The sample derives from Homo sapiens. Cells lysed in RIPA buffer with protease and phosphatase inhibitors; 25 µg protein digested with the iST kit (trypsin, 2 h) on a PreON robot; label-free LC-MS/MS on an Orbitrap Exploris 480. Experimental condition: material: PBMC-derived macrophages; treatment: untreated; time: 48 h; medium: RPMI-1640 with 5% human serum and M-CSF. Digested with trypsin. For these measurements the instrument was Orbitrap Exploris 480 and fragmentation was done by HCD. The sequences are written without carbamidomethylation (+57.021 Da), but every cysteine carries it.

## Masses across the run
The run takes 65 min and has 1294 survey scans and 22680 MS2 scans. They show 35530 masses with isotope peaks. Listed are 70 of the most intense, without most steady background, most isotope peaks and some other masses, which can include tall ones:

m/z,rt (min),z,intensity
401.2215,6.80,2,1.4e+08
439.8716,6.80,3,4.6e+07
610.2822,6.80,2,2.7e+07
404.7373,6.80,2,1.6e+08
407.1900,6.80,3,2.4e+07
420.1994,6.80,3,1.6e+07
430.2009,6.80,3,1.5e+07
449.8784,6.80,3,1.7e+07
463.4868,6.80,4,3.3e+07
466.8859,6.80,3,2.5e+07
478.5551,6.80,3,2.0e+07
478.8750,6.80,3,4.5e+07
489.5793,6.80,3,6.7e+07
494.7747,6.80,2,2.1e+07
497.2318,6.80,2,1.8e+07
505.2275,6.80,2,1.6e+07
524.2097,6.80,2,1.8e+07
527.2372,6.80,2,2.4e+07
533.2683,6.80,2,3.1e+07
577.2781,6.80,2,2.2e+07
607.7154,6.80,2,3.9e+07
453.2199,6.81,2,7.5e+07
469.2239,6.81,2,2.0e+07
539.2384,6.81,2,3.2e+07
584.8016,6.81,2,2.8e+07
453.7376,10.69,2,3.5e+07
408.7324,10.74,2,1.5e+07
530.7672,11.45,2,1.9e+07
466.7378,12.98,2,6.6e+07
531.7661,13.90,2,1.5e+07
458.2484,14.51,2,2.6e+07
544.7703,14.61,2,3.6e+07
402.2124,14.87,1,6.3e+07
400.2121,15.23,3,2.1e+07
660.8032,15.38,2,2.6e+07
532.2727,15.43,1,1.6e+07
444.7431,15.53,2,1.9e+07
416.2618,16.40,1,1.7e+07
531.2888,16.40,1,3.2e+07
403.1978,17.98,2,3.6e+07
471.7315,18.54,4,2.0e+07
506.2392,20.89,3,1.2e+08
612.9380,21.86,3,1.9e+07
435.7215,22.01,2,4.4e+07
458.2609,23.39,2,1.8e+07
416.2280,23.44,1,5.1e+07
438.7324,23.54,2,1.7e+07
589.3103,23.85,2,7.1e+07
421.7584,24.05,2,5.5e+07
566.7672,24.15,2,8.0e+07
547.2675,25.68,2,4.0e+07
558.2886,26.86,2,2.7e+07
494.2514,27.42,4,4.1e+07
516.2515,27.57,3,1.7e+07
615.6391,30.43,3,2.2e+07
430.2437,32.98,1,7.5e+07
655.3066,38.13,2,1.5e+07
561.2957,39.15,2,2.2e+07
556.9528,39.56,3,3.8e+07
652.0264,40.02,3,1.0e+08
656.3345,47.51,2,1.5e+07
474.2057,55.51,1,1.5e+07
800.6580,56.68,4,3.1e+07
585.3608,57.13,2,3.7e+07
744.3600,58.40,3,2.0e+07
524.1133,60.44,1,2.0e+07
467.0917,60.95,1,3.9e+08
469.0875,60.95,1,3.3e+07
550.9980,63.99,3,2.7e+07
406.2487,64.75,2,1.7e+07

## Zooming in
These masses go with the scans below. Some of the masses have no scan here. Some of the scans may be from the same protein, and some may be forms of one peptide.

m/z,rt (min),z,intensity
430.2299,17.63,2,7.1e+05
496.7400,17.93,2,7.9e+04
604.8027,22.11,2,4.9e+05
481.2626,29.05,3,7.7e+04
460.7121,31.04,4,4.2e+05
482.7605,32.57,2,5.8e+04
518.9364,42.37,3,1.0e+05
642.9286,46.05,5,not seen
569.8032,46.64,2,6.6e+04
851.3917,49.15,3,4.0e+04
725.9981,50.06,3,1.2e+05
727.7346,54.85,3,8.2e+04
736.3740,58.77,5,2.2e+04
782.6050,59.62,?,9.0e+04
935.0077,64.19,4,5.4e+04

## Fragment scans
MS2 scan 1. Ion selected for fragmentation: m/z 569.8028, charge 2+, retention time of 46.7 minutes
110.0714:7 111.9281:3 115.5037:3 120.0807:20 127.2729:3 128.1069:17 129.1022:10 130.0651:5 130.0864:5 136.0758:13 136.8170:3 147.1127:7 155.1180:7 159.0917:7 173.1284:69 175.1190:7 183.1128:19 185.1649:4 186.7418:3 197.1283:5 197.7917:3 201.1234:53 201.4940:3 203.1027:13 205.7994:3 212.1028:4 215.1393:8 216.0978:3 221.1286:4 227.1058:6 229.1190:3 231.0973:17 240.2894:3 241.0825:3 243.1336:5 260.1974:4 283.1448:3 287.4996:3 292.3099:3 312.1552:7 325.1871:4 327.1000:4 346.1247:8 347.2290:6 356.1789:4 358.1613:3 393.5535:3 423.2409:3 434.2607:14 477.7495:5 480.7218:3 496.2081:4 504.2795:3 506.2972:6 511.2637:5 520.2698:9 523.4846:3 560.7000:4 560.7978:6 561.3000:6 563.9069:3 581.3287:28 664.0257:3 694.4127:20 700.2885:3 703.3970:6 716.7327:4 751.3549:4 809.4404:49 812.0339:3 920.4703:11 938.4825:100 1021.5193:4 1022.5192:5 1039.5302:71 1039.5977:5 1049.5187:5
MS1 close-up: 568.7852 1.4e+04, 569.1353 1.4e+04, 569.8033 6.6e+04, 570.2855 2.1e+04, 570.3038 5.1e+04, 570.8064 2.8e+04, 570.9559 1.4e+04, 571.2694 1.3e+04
Identified fragments:
  120.08 imm F
  129.10 y1-18
  130.09 y1-17
  147.11 y1
  173.13 a2
  183.11 b2-18
  201.12 b2
  203.10 int(TE-28)
  229.12 int(DL)
  231.10 int(TE)
  260.20 y2
  312.16 b3-18
  346.12 int(TED)
  347.23 y3
  358.16 int(EDL)
  434.26 y4
  511.26 y9-18(2+)
  520.27 y9(2+)
  560.80 p-18(2+)
  561.30 p-18(2+) 13C
  581.33 y5
  694.41 y6
  809.44 y7
  920.47 y8-18
  938.48 y8
  1021.52 y9-18
  1039.53 y9
Interpretation: VTEDLFSSLK, near certain, 99%
Protein: Nck-associated protein 1-like (NCKAP1L, P55160)

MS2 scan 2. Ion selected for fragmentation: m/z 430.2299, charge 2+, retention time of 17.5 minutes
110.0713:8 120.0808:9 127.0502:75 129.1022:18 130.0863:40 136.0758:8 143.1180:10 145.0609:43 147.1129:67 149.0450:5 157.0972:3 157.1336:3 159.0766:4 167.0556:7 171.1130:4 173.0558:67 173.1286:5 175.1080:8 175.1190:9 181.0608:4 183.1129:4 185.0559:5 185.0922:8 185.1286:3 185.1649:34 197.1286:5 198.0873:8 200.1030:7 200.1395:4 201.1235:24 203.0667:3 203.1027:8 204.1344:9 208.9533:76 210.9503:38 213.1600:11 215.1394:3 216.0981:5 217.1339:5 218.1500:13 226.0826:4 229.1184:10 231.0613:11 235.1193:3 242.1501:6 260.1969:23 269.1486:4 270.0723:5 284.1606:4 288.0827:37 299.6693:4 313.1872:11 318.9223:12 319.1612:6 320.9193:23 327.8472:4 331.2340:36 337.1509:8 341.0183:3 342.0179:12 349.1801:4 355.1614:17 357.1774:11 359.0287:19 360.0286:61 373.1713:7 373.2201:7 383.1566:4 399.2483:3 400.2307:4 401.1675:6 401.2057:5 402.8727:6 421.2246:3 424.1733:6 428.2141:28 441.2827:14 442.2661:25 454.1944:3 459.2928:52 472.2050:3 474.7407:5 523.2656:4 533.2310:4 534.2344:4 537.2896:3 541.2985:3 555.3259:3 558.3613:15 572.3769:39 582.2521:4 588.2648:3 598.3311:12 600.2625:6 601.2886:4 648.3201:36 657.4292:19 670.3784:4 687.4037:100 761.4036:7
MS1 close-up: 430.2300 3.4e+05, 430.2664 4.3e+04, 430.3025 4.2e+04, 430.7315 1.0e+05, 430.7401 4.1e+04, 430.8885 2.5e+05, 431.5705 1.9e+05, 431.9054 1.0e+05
Identified fragments:
  129.10 y1-18
  130.09 y1-17
  145.06 a2
  147.11 y1
  173.06 b2
  260.20 y2
  270.07 b3-18
  288.08 b3
  313.19 int(LQA)
  331.23 y3
  357.18 int(DLQ)
  373.17 a4
  383.16 b4-18
  401.17 b4
  421.22 p-18(2+)
  428.21 int(DLQA)
  441.28 y4-18
  442.27 y4-17
  459.29 y4
  472.21 int(DDLQ)
  572.38 y5
  582.25 b6-18
  600.26 b6
  670.38 y6-17
  687.40 y6
Interpretation: GDDLQAIK, near certain, 99%
Protein: Heterogeneous nuclear ribonucleoproteins C1/C2 (HNRNPC, P07910) (or a close relative)

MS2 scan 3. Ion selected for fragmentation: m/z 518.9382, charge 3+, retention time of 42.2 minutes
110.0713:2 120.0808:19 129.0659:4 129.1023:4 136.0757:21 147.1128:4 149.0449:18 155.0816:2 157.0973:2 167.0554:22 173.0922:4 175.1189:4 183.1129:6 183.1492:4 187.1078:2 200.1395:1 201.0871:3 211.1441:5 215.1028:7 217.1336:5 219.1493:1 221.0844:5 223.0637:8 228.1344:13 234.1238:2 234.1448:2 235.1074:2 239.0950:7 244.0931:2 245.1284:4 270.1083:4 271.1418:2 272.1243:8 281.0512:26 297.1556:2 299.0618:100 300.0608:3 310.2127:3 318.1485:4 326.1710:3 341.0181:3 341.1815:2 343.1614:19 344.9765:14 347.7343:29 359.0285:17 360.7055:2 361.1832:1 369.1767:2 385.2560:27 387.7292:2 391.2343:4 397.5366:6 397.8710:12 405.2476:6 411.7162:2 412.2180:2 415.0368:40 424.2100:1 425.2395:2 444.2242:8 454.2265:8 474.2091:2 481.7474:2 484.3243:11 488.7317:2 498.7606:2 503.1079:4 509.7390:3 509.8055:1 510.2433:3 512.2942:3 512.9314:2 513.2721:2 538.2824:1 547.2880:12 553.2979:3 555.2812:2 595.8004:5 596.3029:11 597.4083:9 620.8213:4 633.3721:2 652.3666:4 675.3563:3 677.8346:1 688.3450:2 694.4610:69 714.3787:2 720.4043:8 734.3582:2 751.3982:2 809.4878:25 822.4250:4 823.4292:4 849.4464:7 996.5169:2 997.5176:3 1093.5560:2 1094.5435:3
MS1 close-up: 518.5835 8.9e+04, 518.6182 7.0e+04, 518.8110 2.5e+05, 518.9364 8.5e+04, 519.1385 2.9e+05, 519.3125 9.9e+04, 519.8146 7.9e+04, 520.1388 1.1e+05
Identified fragments:
  175.12 y1
  244.09 b2
  245.13 y2-17
  297.16 b5-17(2+)
  411.72 b7(2+)
  454.23 b4
  512.93 p-18(3+)
  513.27 p-17(3+)
  555.28 b9(2+)
  822.43 b7
Interpretation: QDPLRPDTWLASR, toss-up, 40%
Protein: E3 ubiquitin-protein ligase TM129 (TMEM129, A0AVI4), if the peptide is right

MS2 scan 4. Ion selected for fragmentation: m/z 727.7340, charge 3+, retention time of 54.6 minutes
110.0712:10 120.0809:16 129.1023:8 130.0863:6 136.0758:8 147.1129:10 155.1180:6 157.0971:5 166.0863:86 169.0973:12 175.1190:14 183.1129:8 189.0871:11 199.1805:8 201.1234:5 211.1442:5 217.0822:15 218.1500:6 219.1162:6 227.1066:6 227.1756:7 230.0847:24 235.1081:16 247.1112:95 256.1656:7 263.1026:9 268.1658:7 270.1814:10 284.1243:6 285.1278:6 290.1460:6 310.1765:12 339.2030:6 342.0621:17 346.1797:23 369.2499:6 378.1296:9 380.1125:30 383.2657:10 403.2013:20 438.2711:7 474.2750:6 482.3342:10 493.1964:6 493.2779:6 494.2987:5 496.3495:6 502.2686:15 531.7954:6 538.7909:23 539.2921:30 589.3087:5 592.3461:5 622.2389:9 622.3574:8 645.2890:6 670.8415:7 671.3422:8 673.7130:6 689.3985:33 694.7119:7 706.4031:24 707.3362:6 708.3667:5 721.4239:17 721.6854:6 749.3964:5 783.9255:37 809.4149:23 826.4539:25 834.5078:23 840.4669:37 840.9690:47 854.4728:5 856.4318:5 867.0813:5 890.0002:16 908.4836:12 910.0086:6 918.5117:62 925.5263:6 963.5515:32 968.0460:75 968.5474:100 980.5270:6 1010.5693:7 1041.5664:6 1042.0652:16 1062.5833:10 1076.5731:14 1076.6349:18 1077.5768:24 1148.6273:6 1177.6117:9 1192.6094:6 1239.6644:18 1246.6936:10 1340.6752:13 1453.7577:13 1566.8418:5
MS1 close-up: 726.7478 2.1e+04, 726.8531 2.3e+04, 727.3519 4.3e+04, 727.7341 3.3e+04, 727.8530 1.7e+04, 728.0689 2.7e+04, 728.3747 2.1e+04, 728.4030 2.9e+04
Identified fragments:
  110.07 imm H
  120.08 imm F
  129.10 y1-18
  130.09 y1-17
  136.08 imm Y
  147.11 y1
  157.10 int(VG)
  183.11 y3(2+)
  199.18 int(II-28)
  201.12 y2-17
  218.15 y2
  219.12 a2
  227.18 int(II)
  247.11 b2
  256.17 int(VGV)
  270.18 int(GVI)
  339.20 b4-64
  346.18 b3
  369.25 int(VGVI)
  383.27 int(GVII)
  403.20 b4
  438.27 b5-64
  474.28 a5
  493.28 y5
  502.27 b5
  531.80 y10(2+)
  589.31 y11(2+)
  592.35 y6
  670.84 y12(2+)
  671.34 y12(2+) 13C
  689.40 y7
  694.71 y19(3+)
  706.40 p-64(3+)
  783.93 y14(2+)
  826.45 y8
  840.47 y15(2+)
  840.97 y15(2+) 13C
  890.00 y16(2+)
  918.51 y17(2+)
  925.53 y9
  968.05 y18(2+)
  968.55 y18(2+) 13C
  1041.57 y19(2+)
  1062.58 y10
  1177.61 y11
  1340.68 y12
  1453.76 y13
  1566.84 y14
Interpretation: VM(+15.99)VGVIILYDHVHPVGAFAK, near certain, 99%
Protein: CYFIP-related Rac1 interactor B (CYRIB, Q9NUQ9)

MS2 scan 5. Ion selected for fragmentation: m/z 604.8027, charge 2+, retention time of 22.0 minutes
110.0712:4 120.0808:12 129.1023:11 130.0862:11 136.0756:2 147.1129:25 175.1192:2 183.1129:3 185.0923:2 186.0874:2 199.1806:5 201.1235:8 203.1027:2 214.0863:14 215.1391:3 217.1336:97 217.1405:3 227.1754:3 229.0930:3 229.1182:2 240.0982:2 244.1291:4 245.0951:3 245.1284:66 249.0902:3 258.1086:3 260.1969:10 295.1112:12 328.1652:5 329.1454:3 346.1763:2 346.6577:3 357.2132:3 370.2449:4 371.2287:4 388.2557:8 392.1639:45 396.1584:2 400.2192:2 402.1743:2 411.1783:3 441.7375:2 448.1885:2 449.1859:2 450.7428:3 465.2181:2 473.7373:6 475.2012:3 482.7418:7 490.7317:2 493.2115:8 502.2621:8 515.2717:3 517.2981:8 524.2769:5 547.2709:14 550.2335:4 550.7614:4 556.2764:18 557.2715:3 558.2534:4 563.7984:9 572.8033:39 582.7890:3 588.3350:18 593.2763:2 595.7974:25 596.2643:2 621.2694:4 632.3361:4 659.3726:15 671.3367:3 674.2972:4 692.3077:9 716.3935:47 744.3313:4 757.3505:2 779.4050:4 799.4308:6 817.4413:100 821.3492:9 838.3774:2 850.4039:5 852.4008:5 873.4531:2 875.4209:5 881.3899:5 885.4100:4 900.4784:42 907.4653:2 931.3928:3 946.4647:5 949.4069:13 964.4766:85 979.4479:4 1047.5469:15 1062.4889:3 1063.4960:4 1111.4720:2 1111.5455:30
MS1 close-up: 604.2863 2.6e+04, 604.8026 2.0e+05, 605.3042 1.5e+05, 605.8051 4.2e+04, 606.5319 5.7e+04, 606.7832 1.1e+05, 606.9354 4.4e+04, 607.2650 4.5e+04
Identified fragments:
  120.08 imm F
  129.10 y1-18
  130.09 y1-17
  147.11 y1
  217.13 a2
  240.10 int(EQ-18)
  245.13 b2
  249.09 int(M(+15.99)T)
  258.11 int(EQ)
  260.20 y2
  295.11 int(FM(+15.99))
  328.17 b3-64
  329.15 int(AEQ)
  370.24 y3-18
  371.23 y3-17
  388.26 y3
  392.16 b3
  396.16 int(FM(+15.99)T)
  400.22 y8-18(2+)
  450.74 y9-64(2+)
  465.22 a4
  473.74 y9-18(2+)
  475.20 b4-18
  482.74 y9(2+)
  493.21 b4
  517.30 y4
  524.28 y10-64(2+)
  547.27 y10-18(2+)
  550.23 b5
  556.28 y10(2+)
  557.27 b6-64
  572.80 p-64(2+)
  588.34 y5
  593.28 a6
  595.80 p-18(2+)
  621.27 b6
  659.37 y6
  674.30 b7-18
  692.31 b7
  716.39 y7
  757.35 b8-64
  799.43 y8-18
  817.44 y8
  821.35 b8
  885.41 b9-64
  900.48 y9-64
  931.39 b9-18
  946.46 y9-18
  949.41 b9
  964.48 y9
  1047.55 y10-64
  1062.49 b10
  1111.55 y10
Interpretation: PFM(+15.99)TGAAEQIK, near certain, 99%
Protein: Translationally-controlled tumor protein (TPT1, P13693) (or a close relative)

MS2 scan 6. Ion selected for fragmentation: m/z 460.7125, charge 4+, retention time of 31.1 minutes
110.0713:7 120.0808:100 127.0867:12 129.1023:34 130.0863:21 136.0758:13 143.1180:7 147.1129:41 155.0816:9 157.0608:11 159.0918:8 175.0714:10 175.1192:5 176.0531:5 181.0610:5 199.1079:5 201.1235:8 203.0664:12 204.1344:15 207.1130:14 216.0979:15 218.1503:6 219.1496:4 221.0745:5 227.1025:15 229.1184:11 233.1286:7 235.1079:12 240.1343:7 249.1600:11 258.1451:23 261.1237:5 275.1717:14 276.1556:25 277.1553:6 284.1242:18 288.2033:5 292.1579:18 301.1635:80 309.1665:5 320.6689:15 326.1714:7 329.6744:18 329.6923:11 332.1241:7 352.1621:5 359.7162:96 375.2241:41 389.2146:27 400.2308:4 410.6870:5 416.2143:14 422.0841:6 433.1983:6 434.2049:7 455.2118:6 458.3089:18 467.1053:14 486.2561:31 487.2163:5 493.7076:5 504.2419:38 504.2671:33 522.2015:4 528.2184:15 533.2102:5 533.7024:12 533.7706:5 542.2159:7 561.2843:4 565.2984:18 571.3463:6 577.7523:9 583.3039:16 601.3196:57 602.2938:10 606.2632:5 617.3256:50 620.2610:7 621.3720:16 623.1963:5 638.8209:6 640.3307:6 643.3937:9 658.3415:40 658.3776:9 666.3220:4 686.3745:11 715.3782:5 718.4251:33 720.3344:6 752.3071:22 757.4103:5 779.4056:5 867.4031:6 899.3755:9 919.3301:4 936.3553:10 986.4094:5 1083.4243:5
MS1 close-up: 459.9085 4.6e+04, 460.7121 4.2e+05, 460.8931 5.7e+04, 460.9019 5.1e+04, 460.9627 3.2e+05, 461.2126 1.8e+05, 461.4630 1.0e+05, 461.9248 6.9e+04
Identified fragments:
  129.10 y1-18
  130.09 y1-17
  147.11 y1
  201.12 b2
  240.13 b3-18
  258.15 b3
  276.16 y2
  410.69 y17(4+)
  416.21 b5
  487.22 y5-18
  640.33 b7-18
  658.34 b7
Interpretation: ISGASELTATM(+15.99)GEADGGEK, very likely, 90%
Protein: Toll-like receptor 9 (TLR9, Q9NR96)

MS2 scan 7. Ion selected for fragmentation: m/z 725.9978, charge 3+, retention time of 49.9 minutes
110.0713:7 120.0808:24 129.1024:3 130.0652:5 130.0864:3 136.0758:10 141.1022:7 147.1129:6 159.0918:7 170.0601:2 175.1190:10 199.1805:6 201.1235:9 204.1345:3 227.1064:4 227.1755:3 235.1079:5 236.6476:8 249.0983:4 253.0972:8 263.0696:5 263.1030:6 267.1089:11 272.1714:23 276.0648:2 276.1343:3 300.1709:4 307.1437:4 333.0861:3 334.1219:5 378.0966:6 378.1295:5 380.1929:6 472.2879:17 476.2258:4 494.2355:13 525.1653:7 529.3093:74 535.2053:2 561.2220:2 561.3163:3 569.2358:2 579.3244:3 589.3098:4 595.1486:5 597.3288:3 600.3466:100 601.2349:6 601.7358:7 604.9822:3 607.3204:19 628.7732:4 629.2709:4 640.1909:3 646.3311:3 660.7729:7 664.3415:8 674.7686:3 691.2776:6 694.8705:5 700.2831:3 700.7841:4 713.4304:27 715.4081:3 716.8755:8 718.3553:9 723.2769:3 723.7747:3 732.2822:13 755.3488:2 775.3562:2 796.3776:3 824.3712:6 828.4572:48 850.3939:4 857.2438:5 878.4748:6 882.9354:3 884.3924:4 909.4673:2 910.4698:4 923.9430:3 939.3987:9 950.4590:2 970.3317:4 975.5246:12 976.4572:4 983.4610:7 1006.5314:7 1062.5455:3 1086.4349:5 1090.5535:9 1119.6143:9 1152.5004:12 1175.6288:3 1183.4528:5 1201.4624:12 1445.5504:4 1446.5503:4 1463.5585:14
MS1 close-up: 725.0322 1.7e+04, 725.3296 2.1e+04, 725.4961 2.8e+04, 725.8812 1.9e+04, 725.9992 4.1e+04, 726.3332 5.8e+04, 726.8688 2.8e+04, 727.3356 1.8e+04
Identified fragments:
  110.07 imm H
  120.08 imm F
  175.12 y1
  201.12 int(SI)
  235.11 int(DF-28)
  236.65 y4(2+)
  249.10 b2-18
  263.07 int(DM(+15.99))
  263.10 int(DF)
  267.11 b2
  276.06 int(CD)
  333.09 int(GCD)
  378.10 int(DM(+15.99)D)
  378.13 int(DFD)
  380.19 b3
  472.29 y4
  476.23 b4-18
  494.24 b4
  525.17 int(DM(+15.99)DF)
  529.31 y5
  535.21 b9-17(2+)
  579.32 a5
  589.31 b5-18
  600.35 y6
  601.23 b10(2+)
  601.74 b10(2+) 13C
  607.32 b5
  646.33 b6-18
  664.34 b6
  674.77 b11(2+)
  713.43 y7
  723.28 b12-18(2+)
  723.77 b12-17(2+)
  732.28 b12(2+)
  796.38 a7
  824.37 b7
  828.46 y8
  939.40 b8
  975.52 y9
  1086.43 b9
  1090.55 y10
  1183.45 b10-18
  1201.46 b10
  1445.55 b12-18
  1446.55 b12-18 13C
  1463.56 b12
Interpretation: EHINLGCDM(+15.99)DFDIAGPSIR, near certain, 99%
Protein: Non-selective voltage-gated ion channel VDAC1 (VDAC1, P21796)
Probable co-eluting peptide: WM(+15.99)IQYNNLNLK/2 at m/z 726.87, with y1 147.11, b2 334.12, y6 715.41, y7 878.47, y8 1006.53, y9 1119.61

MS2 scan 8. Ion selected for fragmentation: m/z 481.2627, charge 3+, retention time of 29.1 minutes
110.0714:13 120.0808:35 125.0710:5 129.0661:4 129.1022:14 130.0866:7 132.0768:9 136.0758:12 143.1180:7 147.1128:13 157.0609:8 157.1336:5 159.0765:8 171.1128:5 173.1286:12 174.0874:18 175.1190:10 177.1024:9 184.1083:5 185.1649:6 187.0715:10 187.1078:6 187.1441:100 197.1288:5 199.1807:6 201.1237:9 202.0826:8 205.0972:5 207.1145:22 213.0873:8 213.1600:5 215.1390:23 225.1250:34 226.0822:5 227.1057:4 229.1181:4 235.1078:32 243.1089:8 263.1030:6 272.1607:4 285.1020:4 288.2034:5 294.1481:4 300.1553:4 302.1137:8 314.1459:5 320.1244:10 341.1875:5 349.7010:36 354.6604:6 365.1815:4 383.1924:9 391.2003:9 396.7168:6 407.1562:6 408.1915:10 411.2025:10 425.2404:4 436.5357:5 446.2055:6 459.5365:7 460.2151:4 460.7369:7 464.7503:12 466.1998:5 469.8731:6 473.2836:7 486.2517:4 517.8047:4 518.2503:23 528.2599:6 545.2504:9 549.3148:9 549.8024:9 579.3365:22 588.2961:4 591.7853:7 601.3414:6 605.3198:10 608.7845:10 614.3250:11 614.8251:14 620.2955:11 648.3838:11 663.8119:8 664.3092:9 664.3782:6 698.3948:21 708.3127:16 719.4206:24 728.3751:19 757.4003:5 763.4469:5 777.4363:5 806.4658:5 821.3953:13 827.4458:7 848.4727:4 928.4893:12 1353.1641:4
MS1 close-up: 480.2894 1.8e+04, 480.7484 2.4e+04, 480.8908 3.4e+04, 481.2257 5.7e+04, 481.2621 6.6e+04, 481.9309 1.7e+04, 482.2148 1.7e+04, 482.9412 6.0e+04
Identified fragments:
  110.07 imm H
  129.10 y1-18
  130.09 y1-17
  147.11 y1
  187.14 a2
  197.13 b2-18
  215.14 b2
  272.16 int(GIT)
  300.16 int(IEG)
  383.19 b4-18
  391.20 y3
  464.75 y8(2+)
  517.80 y10-64(2+)
  528.26 y4
  549.80 y10(2+)
  605.32 y11-18(2+)
  614.33 y11(2+)
  614.83 y11(2+) 13C
  664.38 y6-64
  728.38 y6
  763.45 y7-64
  827.45 y7
  928.49 y8
Interpretation: TIEGITVTVHM(+15.99)PK, near certain, 98%
Protein: AP-3 complex subunit mu-1 (AP3M1, Q9Y2T2)
Probable co-eluting peptide: NSGFDVLYHNM(+15.99)K/3 at m/z 480.89, with b2 202.08, y2 294.15, y3 408.19, y4 545.25, y5 708.31, y6 821.40

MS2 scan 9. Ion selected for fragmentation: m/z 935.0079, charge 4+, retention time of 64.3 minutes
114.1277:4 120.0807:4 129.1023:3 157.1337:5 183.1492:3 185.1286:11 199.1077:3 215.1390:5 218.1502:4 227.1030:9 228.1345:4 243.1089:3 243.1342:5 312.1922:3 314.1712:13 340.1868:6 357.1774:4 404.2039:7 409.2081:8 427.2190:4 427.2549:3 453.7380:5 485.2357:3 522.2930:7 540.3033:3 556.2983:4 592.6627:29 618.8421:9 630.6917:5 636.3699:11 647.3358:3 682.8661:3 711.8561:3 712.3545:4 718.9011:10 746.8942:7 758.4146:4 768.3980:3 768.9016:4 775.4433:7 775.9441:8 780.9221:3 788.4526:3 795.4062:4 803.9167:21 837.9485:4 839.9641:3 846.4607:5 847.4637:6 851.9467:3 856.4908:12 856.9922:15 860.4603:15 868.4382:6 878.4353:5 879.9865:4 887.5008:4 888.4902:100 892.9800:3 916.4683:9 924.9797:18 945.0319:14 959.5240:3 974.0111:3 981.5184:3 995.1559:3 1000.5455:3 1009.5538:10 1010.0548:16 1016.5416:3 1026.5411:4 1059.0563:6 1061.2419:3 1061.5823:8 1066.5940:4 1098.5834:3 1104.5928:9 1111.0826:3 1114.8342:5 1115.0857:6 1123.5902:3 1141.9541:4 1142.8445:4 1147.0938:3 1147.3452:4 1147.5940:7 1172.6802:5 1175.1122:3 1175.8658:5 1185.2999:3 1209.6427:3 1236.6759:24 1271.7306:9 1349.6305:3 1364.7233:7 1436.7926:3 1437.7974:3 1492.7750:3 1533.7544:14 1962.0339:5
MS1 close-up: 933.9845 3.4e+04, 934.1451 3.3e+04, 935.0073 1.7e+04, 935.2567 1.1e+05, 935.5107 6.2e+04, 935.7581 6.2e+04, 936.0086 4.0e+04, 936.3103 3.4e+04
Identified fragments:
  129.10 y1-18
  157.13 a2
  185.13 b2
  199.11 int(PE-28)
  215.14 int(IT)
  218.15 y2
  227.10 int(PE)
  228.13 int(NI)
  243.11 int(QN)
  243.13 int(EL)
  314.17 b3
  340.19 int(EIP)
  357.18 int(NIE)
  427.22 int(PEIS)
  427.25 b4
  485.24 int(QNIE)
  540.30 int(PEISL)
  556.30 b5
  592.66 y16(3+)
  618.84 b11(2+)
  682.87 b12(2+)
  718.90 y13(2+)
  746.89 b13(2+)
  775.44 y14(2+)
  775.94 y14(2+) 13C
  795.41 b14-17(2+)
  803.92 b14(2+)
  839.96 y15(2+)
  851.95 b15-17(2+)
  856.49 y16-64(2+)
  856.99 y16-64(2+) 13C
  860.46 b15(2+)
  888.49 y16(2+)
  916.47 b16-17(2+)
  924.98 b16(2+)
  945.03 y17(2+)
  981.52 b17(2+)
  1000.55 y18-18(2+)
  1009.55 y18(2+)
  1010.05 y18(2+) 13C
  1026.54 y9
  1061.24 y28(3+)
  1061.58 y28(3+) 13C
  1123.59 b10
  1141.95 y30(3+)
  1172.68 y11-64
  1236.68 b11
  1364.72 b12
  1436.79 y13
  1437.80 y13 13C
  1492.78 b13
  1962.03 b17
Interpretation: IAELEM(+15.99)GLLHLQQNIEIPEISLPIHPM(+15.99)ITNVAK, near certain, 99%
Protein: Cytoplasmic dynein 1 heavy chain 1 (DYNC1H1, Q14204)

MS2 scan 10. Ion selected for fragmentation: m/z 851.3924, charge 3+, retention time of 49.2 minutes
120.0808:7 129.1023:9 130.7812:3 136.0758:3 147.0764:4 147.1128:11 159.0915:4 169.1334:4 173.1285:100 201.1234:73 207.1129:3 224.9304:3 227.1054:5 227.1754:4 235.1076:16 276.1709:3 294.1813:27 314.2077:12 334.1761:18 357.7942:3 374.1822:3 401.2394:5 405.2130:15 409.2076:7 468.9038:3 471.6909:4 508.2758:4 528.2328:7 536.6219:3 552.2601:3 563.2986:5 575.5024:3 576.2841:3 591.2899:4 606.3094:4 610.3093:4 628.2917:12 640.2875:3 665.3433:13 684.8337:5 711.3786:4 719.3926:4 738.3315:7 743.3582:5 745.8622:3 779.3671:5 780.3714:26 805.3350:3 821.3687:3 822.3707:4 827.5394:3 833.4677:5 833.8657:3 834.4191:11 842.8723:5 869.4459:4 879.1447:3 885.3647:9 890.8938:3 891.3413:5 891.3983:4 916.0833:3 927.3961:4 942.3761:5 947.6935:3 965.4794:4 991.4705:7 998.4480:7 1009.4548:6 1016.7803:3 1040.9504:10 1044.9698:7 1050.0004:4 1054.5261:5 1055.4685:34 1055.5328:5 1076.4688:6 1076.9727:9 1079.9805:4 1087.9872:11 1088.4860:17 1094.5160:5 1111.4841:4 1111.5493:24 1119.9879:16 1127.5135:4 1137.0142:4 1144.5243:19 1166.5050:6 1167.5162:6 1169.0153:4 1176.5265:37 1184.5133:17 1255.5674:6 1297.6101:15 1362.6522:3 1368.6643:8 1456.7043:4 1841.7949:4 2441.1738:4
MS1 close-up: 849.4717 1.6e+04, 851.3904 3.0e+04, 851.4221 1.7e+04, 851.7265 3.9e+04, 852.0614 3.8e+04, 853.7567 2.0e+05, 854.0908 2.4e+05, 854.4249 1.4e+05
Identified fragments:
  120.08 imm F
  129.10 y1-18
  147.11 y1
  173.13 a2
  201.12 b2
  276.17 y2-18
  294.18 y2
  314.21 b3
  401.24 b4
  409.21 y3
  508.28 y4
  628.29 b12(2+)
  684.83 b13(2+)
  738.33 y6
  821.37 y7-64
  822.37 y14(2+)
  885.36 y7
  890.89 y15(2+)
  891.40 y15(2+) 13C
  991.47 y9-64
  998.45 y8
  1040.95 y18(2+)
  1055.47 y9
  1076.47 y19(2+)
  1076.97 y19(2+) 13C
  1087.99 y20-64(2+)
  1088.49 y20-64(2+) 13C
  1119.99 y20(2+)
  1127.51 b11
  1144.52 y21-64(2+)
  1166.51 y10-18
  1167.52 y21-18(2+)
  1176.53 y21(2+)
  1184.51 y10
  1255.57 b12
  1368.66 b13
Interpretation: TVLSANADHM(+15.99)AQIEGLM(+15.99)DDVDFK, near certain, 99%
Protein: Hypoxia up-regulated protein 1 (HYOU1, Q9Y4L1)

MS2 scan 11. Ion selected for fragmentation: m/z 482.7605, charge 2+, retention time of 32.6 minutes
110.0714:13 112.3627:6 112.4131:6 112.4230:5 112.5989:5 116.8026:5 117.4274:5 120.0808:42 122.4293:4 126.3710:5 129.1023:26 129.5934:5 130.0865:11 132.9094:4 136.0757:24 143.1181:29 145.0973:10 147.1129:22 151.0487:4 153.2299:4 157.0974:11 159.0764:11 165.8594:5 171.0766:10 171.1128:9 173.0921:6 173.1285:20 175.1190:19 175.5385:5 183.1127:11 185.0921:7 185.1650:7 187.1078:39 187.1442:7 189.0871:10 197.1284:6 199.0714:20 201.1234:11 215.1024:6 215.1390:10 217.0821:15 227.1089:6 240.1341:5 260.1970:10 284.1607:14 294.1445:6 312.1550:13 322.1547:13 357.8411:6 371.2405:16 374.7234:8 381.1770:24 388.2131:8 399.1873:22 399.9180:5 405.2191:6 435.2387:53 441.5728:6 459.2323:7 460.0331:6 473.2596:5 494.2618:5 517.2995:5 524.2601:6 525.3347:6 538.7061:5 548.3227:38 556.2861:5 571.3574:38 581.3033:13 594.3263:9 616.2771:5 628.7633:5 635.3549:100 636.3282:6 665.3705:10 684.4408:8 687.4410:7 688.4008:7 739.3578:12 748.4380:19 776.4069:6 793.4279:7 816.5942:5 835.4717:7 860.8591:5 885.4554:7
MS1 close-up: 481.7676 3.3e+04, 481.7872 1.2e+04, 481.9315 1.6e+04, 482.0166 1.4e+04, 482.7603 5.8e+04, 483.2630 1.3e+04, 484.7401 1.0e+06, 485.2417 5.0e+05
Identified fragments:
  175.12 y1
  189.09 a2
  199.07 b2-18
  217.08 b2
  312.16 b3-18
  322.15 y2
  371.24 y3-64
  374.72 y6(2+)
  399.19 b4-18
  435.24 y3
  548.32 y4
  571.36 y5-64
  635.35 y5
  684.44 y6-64
  748.44 y6
  835.47 y7
Interpretation: ESISLLM(+15.99)R, near certain, 99%
Protein: Nck-associated protein 1-like (NCKAP1L, P55160)

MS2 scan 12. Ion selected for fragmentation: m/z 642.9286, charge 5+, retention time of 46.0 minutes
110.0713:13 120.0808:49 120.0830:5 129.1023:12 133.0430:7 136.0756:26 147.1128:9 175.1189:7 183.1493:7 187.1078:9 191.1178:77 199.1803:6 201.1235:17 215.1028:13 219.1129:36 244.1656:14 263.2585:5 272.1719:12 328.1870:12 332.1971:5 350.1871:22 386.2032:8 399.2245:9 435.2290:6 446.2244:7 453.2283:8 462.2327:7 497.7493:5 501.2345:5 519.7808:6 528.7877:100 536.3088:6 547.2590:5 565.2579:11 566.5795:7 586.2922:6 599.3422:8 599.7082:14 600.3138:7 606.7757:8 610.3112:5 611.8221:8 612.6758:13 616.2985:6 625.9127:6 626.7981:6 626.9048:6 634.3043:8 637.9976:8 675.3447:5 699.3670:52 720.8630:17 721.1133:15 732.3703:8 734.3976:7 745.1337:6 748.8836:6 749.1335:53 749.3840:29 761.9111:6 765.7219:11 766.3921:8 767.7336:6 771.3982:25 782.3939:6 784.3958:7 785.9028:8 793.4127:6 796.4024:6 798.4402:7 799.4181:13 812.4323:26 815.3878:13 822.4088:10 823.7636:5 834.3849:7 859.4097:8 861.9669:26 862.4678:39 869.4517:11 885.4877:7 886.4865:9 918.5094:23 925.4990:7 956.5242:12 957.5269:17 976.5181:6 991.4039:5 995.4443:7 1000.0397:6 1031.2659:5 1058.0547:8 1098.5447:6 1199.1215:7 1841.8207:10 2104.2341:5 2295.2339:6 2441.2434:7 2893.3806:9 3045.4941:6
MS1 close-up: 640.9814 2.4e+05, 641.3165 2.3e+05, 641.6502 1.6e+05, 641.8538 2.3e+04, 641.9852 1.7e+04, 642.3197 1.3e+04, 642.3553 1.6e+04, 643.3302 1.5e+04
Identified fragments:
  110.07 imm H
  120.08 imm F
  129.10 y1-18
  136.08 imm Y
  147.11 y1
  191.12 a2
  219.11 b2
  244.17 y2
  328.19 y3-17
  332.20 b3
  350.19 y7(2+)
  399.22 y4-17
  606.78 b11(2+)
  612.68 y17(3+)
  699.37 y7
  761.91 y14(2+)
  798.44 y8
  799.42 y22(3+)
  812.43 y15(2+)
  815.39 b7
  861.97 y16(2+)
  862.47 y16(2+) 13C
  918.51 y17(2+)
  1000.04 y18(2+)
Interpretation: AFLM(+15.99)QHAPANDYLVTSHIHLHVPEGATPK, very likely, 90%
Protein: Lon protease homolog, mitochondrial (LONP1, P36776)

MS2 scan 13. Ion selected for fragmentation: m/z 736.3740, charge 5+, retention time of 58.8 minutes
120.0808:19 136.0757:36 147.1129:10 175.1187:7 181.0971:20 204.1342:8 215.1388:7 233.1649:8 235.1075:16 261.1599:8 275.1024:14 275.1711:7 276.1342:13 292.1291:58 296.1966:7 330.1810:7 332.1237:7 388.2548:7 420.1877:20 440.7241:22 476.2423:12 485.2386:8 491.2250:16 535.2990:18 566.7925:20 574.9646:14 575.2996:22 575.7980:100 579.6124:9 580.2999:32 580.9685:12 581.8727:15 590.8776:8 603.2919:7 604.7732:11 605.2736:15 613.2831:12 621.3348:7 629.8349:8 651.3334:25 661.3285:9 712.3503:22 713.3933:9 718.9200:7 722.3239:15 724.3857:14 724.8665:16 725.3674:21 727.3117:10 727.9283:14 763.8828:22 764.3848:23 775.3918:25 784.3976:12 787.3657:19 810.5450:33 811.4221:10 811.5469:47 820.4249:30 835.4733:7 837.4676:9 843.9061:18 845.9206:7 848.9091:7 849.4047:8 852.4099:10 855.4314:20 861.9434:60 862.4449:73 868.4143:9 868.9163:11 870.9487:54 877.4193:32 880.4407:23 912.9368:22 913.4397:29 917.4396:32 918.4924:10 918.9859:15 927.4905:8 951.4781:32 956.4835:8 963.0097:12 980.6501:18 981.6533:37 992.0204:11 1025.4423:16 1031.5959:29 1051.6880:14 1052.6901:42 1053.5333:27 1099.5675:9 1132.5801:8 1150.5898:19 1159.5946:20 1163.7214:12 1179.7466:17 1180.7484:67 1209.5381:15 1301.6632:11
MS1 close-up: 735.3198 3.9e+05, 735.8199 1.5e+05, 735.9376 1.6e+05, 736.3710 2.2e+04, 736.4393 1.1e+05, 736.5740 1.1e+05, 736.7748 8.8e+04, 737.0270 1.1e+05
Identified fragments:
  120.08 imm F
  175.12 y1
  535.30 b5
  580.97 b16(3+)
  651.33 y12(2+)
  724.39 y7
  724.87 y13(2+)
  725.37 y13(2+) 13C
  763.88 b14(2+)
  764.38 b14(2+) 13C
  775.39 y14(2+)
  811.42 b15-18(2+)
  820.42 b15(2+)
  837.47 y8
  848.91 y15(2+)
  849.40 y15(2+) 13C
  861.94 b16-18(2+)
  862.44 b16-18(2+) 13C
  868.41 y16-18(2+)
  868.92 y16-18(2+) 13C
  870.95 b16(2+)
  877.42 y16(2+)
  912.94 y17(2+)
  913.44 y17(2+) 13C
  918.49 b17-18(2+)
  918.99 b17-17(2+)
  927.49 b17(2+)
  963.01 b18(2+)
  1099.57 y10
  1301.66 y12
Interpretation: LGQHVPTLHPTSEELTIAGM(+15.99)TFTTFDLGGHVQAR, very likely, 90%
Protein: Small COPII coat GTPase SAR1B (SAR1B, Q9Y6B6)
Probable co-eluting peptide: YQQAGLPLIVLAGK/2 at m/z 735.94, with y1 147.11, y2 204.13, y3 275.17, b2 292.13, y4 388.25, b3 420.19, b4 491.23, b6 661.33, y8 810.55, y10 980.65, y11 1051.69, y12 1179.75

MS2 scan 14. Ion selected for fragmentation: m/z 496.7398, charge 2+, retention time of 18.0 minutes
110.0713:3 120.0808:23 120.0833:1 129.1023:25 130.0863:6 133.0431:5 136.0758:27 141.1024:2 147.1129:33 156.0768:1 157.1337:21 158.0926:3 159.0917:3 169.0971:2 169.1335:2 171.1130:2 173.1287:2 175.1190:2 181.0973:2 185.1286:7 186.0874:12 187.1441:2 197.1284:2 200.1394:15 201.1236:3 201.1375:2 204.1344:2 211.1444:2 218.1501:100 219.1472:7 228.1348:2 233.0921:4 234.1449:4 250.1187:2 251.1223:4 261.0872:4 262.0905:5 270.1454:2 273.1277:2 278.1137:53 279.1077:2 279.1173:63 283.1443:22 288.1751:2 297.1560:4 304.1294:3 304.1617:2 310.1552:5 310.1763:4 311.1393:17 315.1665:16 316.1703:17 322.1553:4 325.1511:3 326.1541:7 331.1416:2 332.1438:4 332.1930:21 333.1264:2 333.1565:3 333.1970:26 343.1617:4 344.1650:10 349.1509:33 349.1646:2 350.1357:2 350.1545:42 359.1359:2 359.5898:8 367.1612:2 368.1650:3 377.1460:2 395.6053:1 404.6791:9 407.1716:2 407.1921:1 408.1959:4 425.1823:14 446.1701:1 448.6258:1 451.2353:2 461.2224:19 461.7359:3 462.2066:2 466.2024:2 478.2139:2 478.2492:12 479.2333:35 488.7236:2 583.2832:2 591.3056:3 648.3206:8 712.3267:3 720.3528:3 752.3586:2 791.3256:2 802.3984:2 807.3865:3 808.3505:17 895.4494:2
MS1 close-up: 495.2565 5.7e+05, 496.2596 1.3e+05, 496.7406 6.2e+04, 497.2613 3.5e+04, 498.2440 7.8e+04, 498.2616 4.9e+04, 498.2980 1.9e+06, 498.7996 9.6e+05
Identified fragments:
  129.10 y1-18
  130.09 y1-17
  133.04 imm C(cam)
  147.11 y1
  157.13 a2
  185.13 b2
  234.14 y2
  404.68 y7(2+)
  461.22 y8(2+)
  478.21 y4
  648.32 y6
  791.33 y7-17
  808.35 y7
Interpretation: ALCGLDESK, very likely, 90%
Protein: Lon protease homolog, mitochondrial (LONP1, P36776)

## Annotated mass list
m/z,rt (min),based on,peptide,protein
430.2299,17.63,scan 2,GDDLQAIK,HNRNPC (or a close relative)
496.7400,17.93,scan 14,ALCGLDESK,LONP1
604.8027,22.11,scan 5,PFM(+15.99)TGAAEQIK,TPT1 (or a close relative)
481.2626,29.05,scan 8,TIEGITVTVHM(+15.99)PK,AP3M1
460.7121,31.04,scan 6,ISGASELTATM(+15.99)GEADGGEK,TLR9
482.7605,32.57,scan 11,ESISLLM(+15.99)R,NCKAP1L
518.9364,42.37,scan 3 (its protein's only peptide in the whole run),QDPLRPDTWLASR (only a guess),"TMEM129, if the peptide is right (rests on one peptide)"
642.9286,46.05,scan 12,AFLM(+15.99)QHAPANDYLVTSHIHLHVPEGATPK,LONP1
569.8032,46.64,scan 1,VTEDLFSSLK,NCKAP1L
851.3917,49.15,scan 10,TVLSANADHM(+15.99)AQIEGLM(+15.99)DDVDFK,HYOU1
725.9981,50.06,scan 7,EHINLGCDM(+15.99)DFDIAGPSIR,VDAC1
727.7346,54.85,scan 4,VM(+15.99)VGVIILYDHVHPVGAFAK,CYRIB
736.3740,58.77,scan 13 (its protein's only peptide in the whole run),LGQHVPTLHPTSEELTIAGM(+15.99)TFTTFDLGGHVQAR,SAR1B (rests on one peptide)
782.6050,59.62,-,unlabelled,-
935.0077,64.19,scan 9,IAELEM(+15.99)GLLHLQQNIEIPEISLPIHPM(+15.99)ITNVAK,DYNC1H1

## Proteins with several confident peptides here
- Scans 1 and 11: 2 peptides of Nck-associated protein 1-like (NCKAP1L, P55160). These scans cover residues 304-313 and 1083-1090 of its 1127 residues.
- Scans 12 and 14: 2 peptides of Lon protease homolog, mitochondrial (LONP1, P36776). These scans cover residues 680-688 and 823-851 of its 959 residues.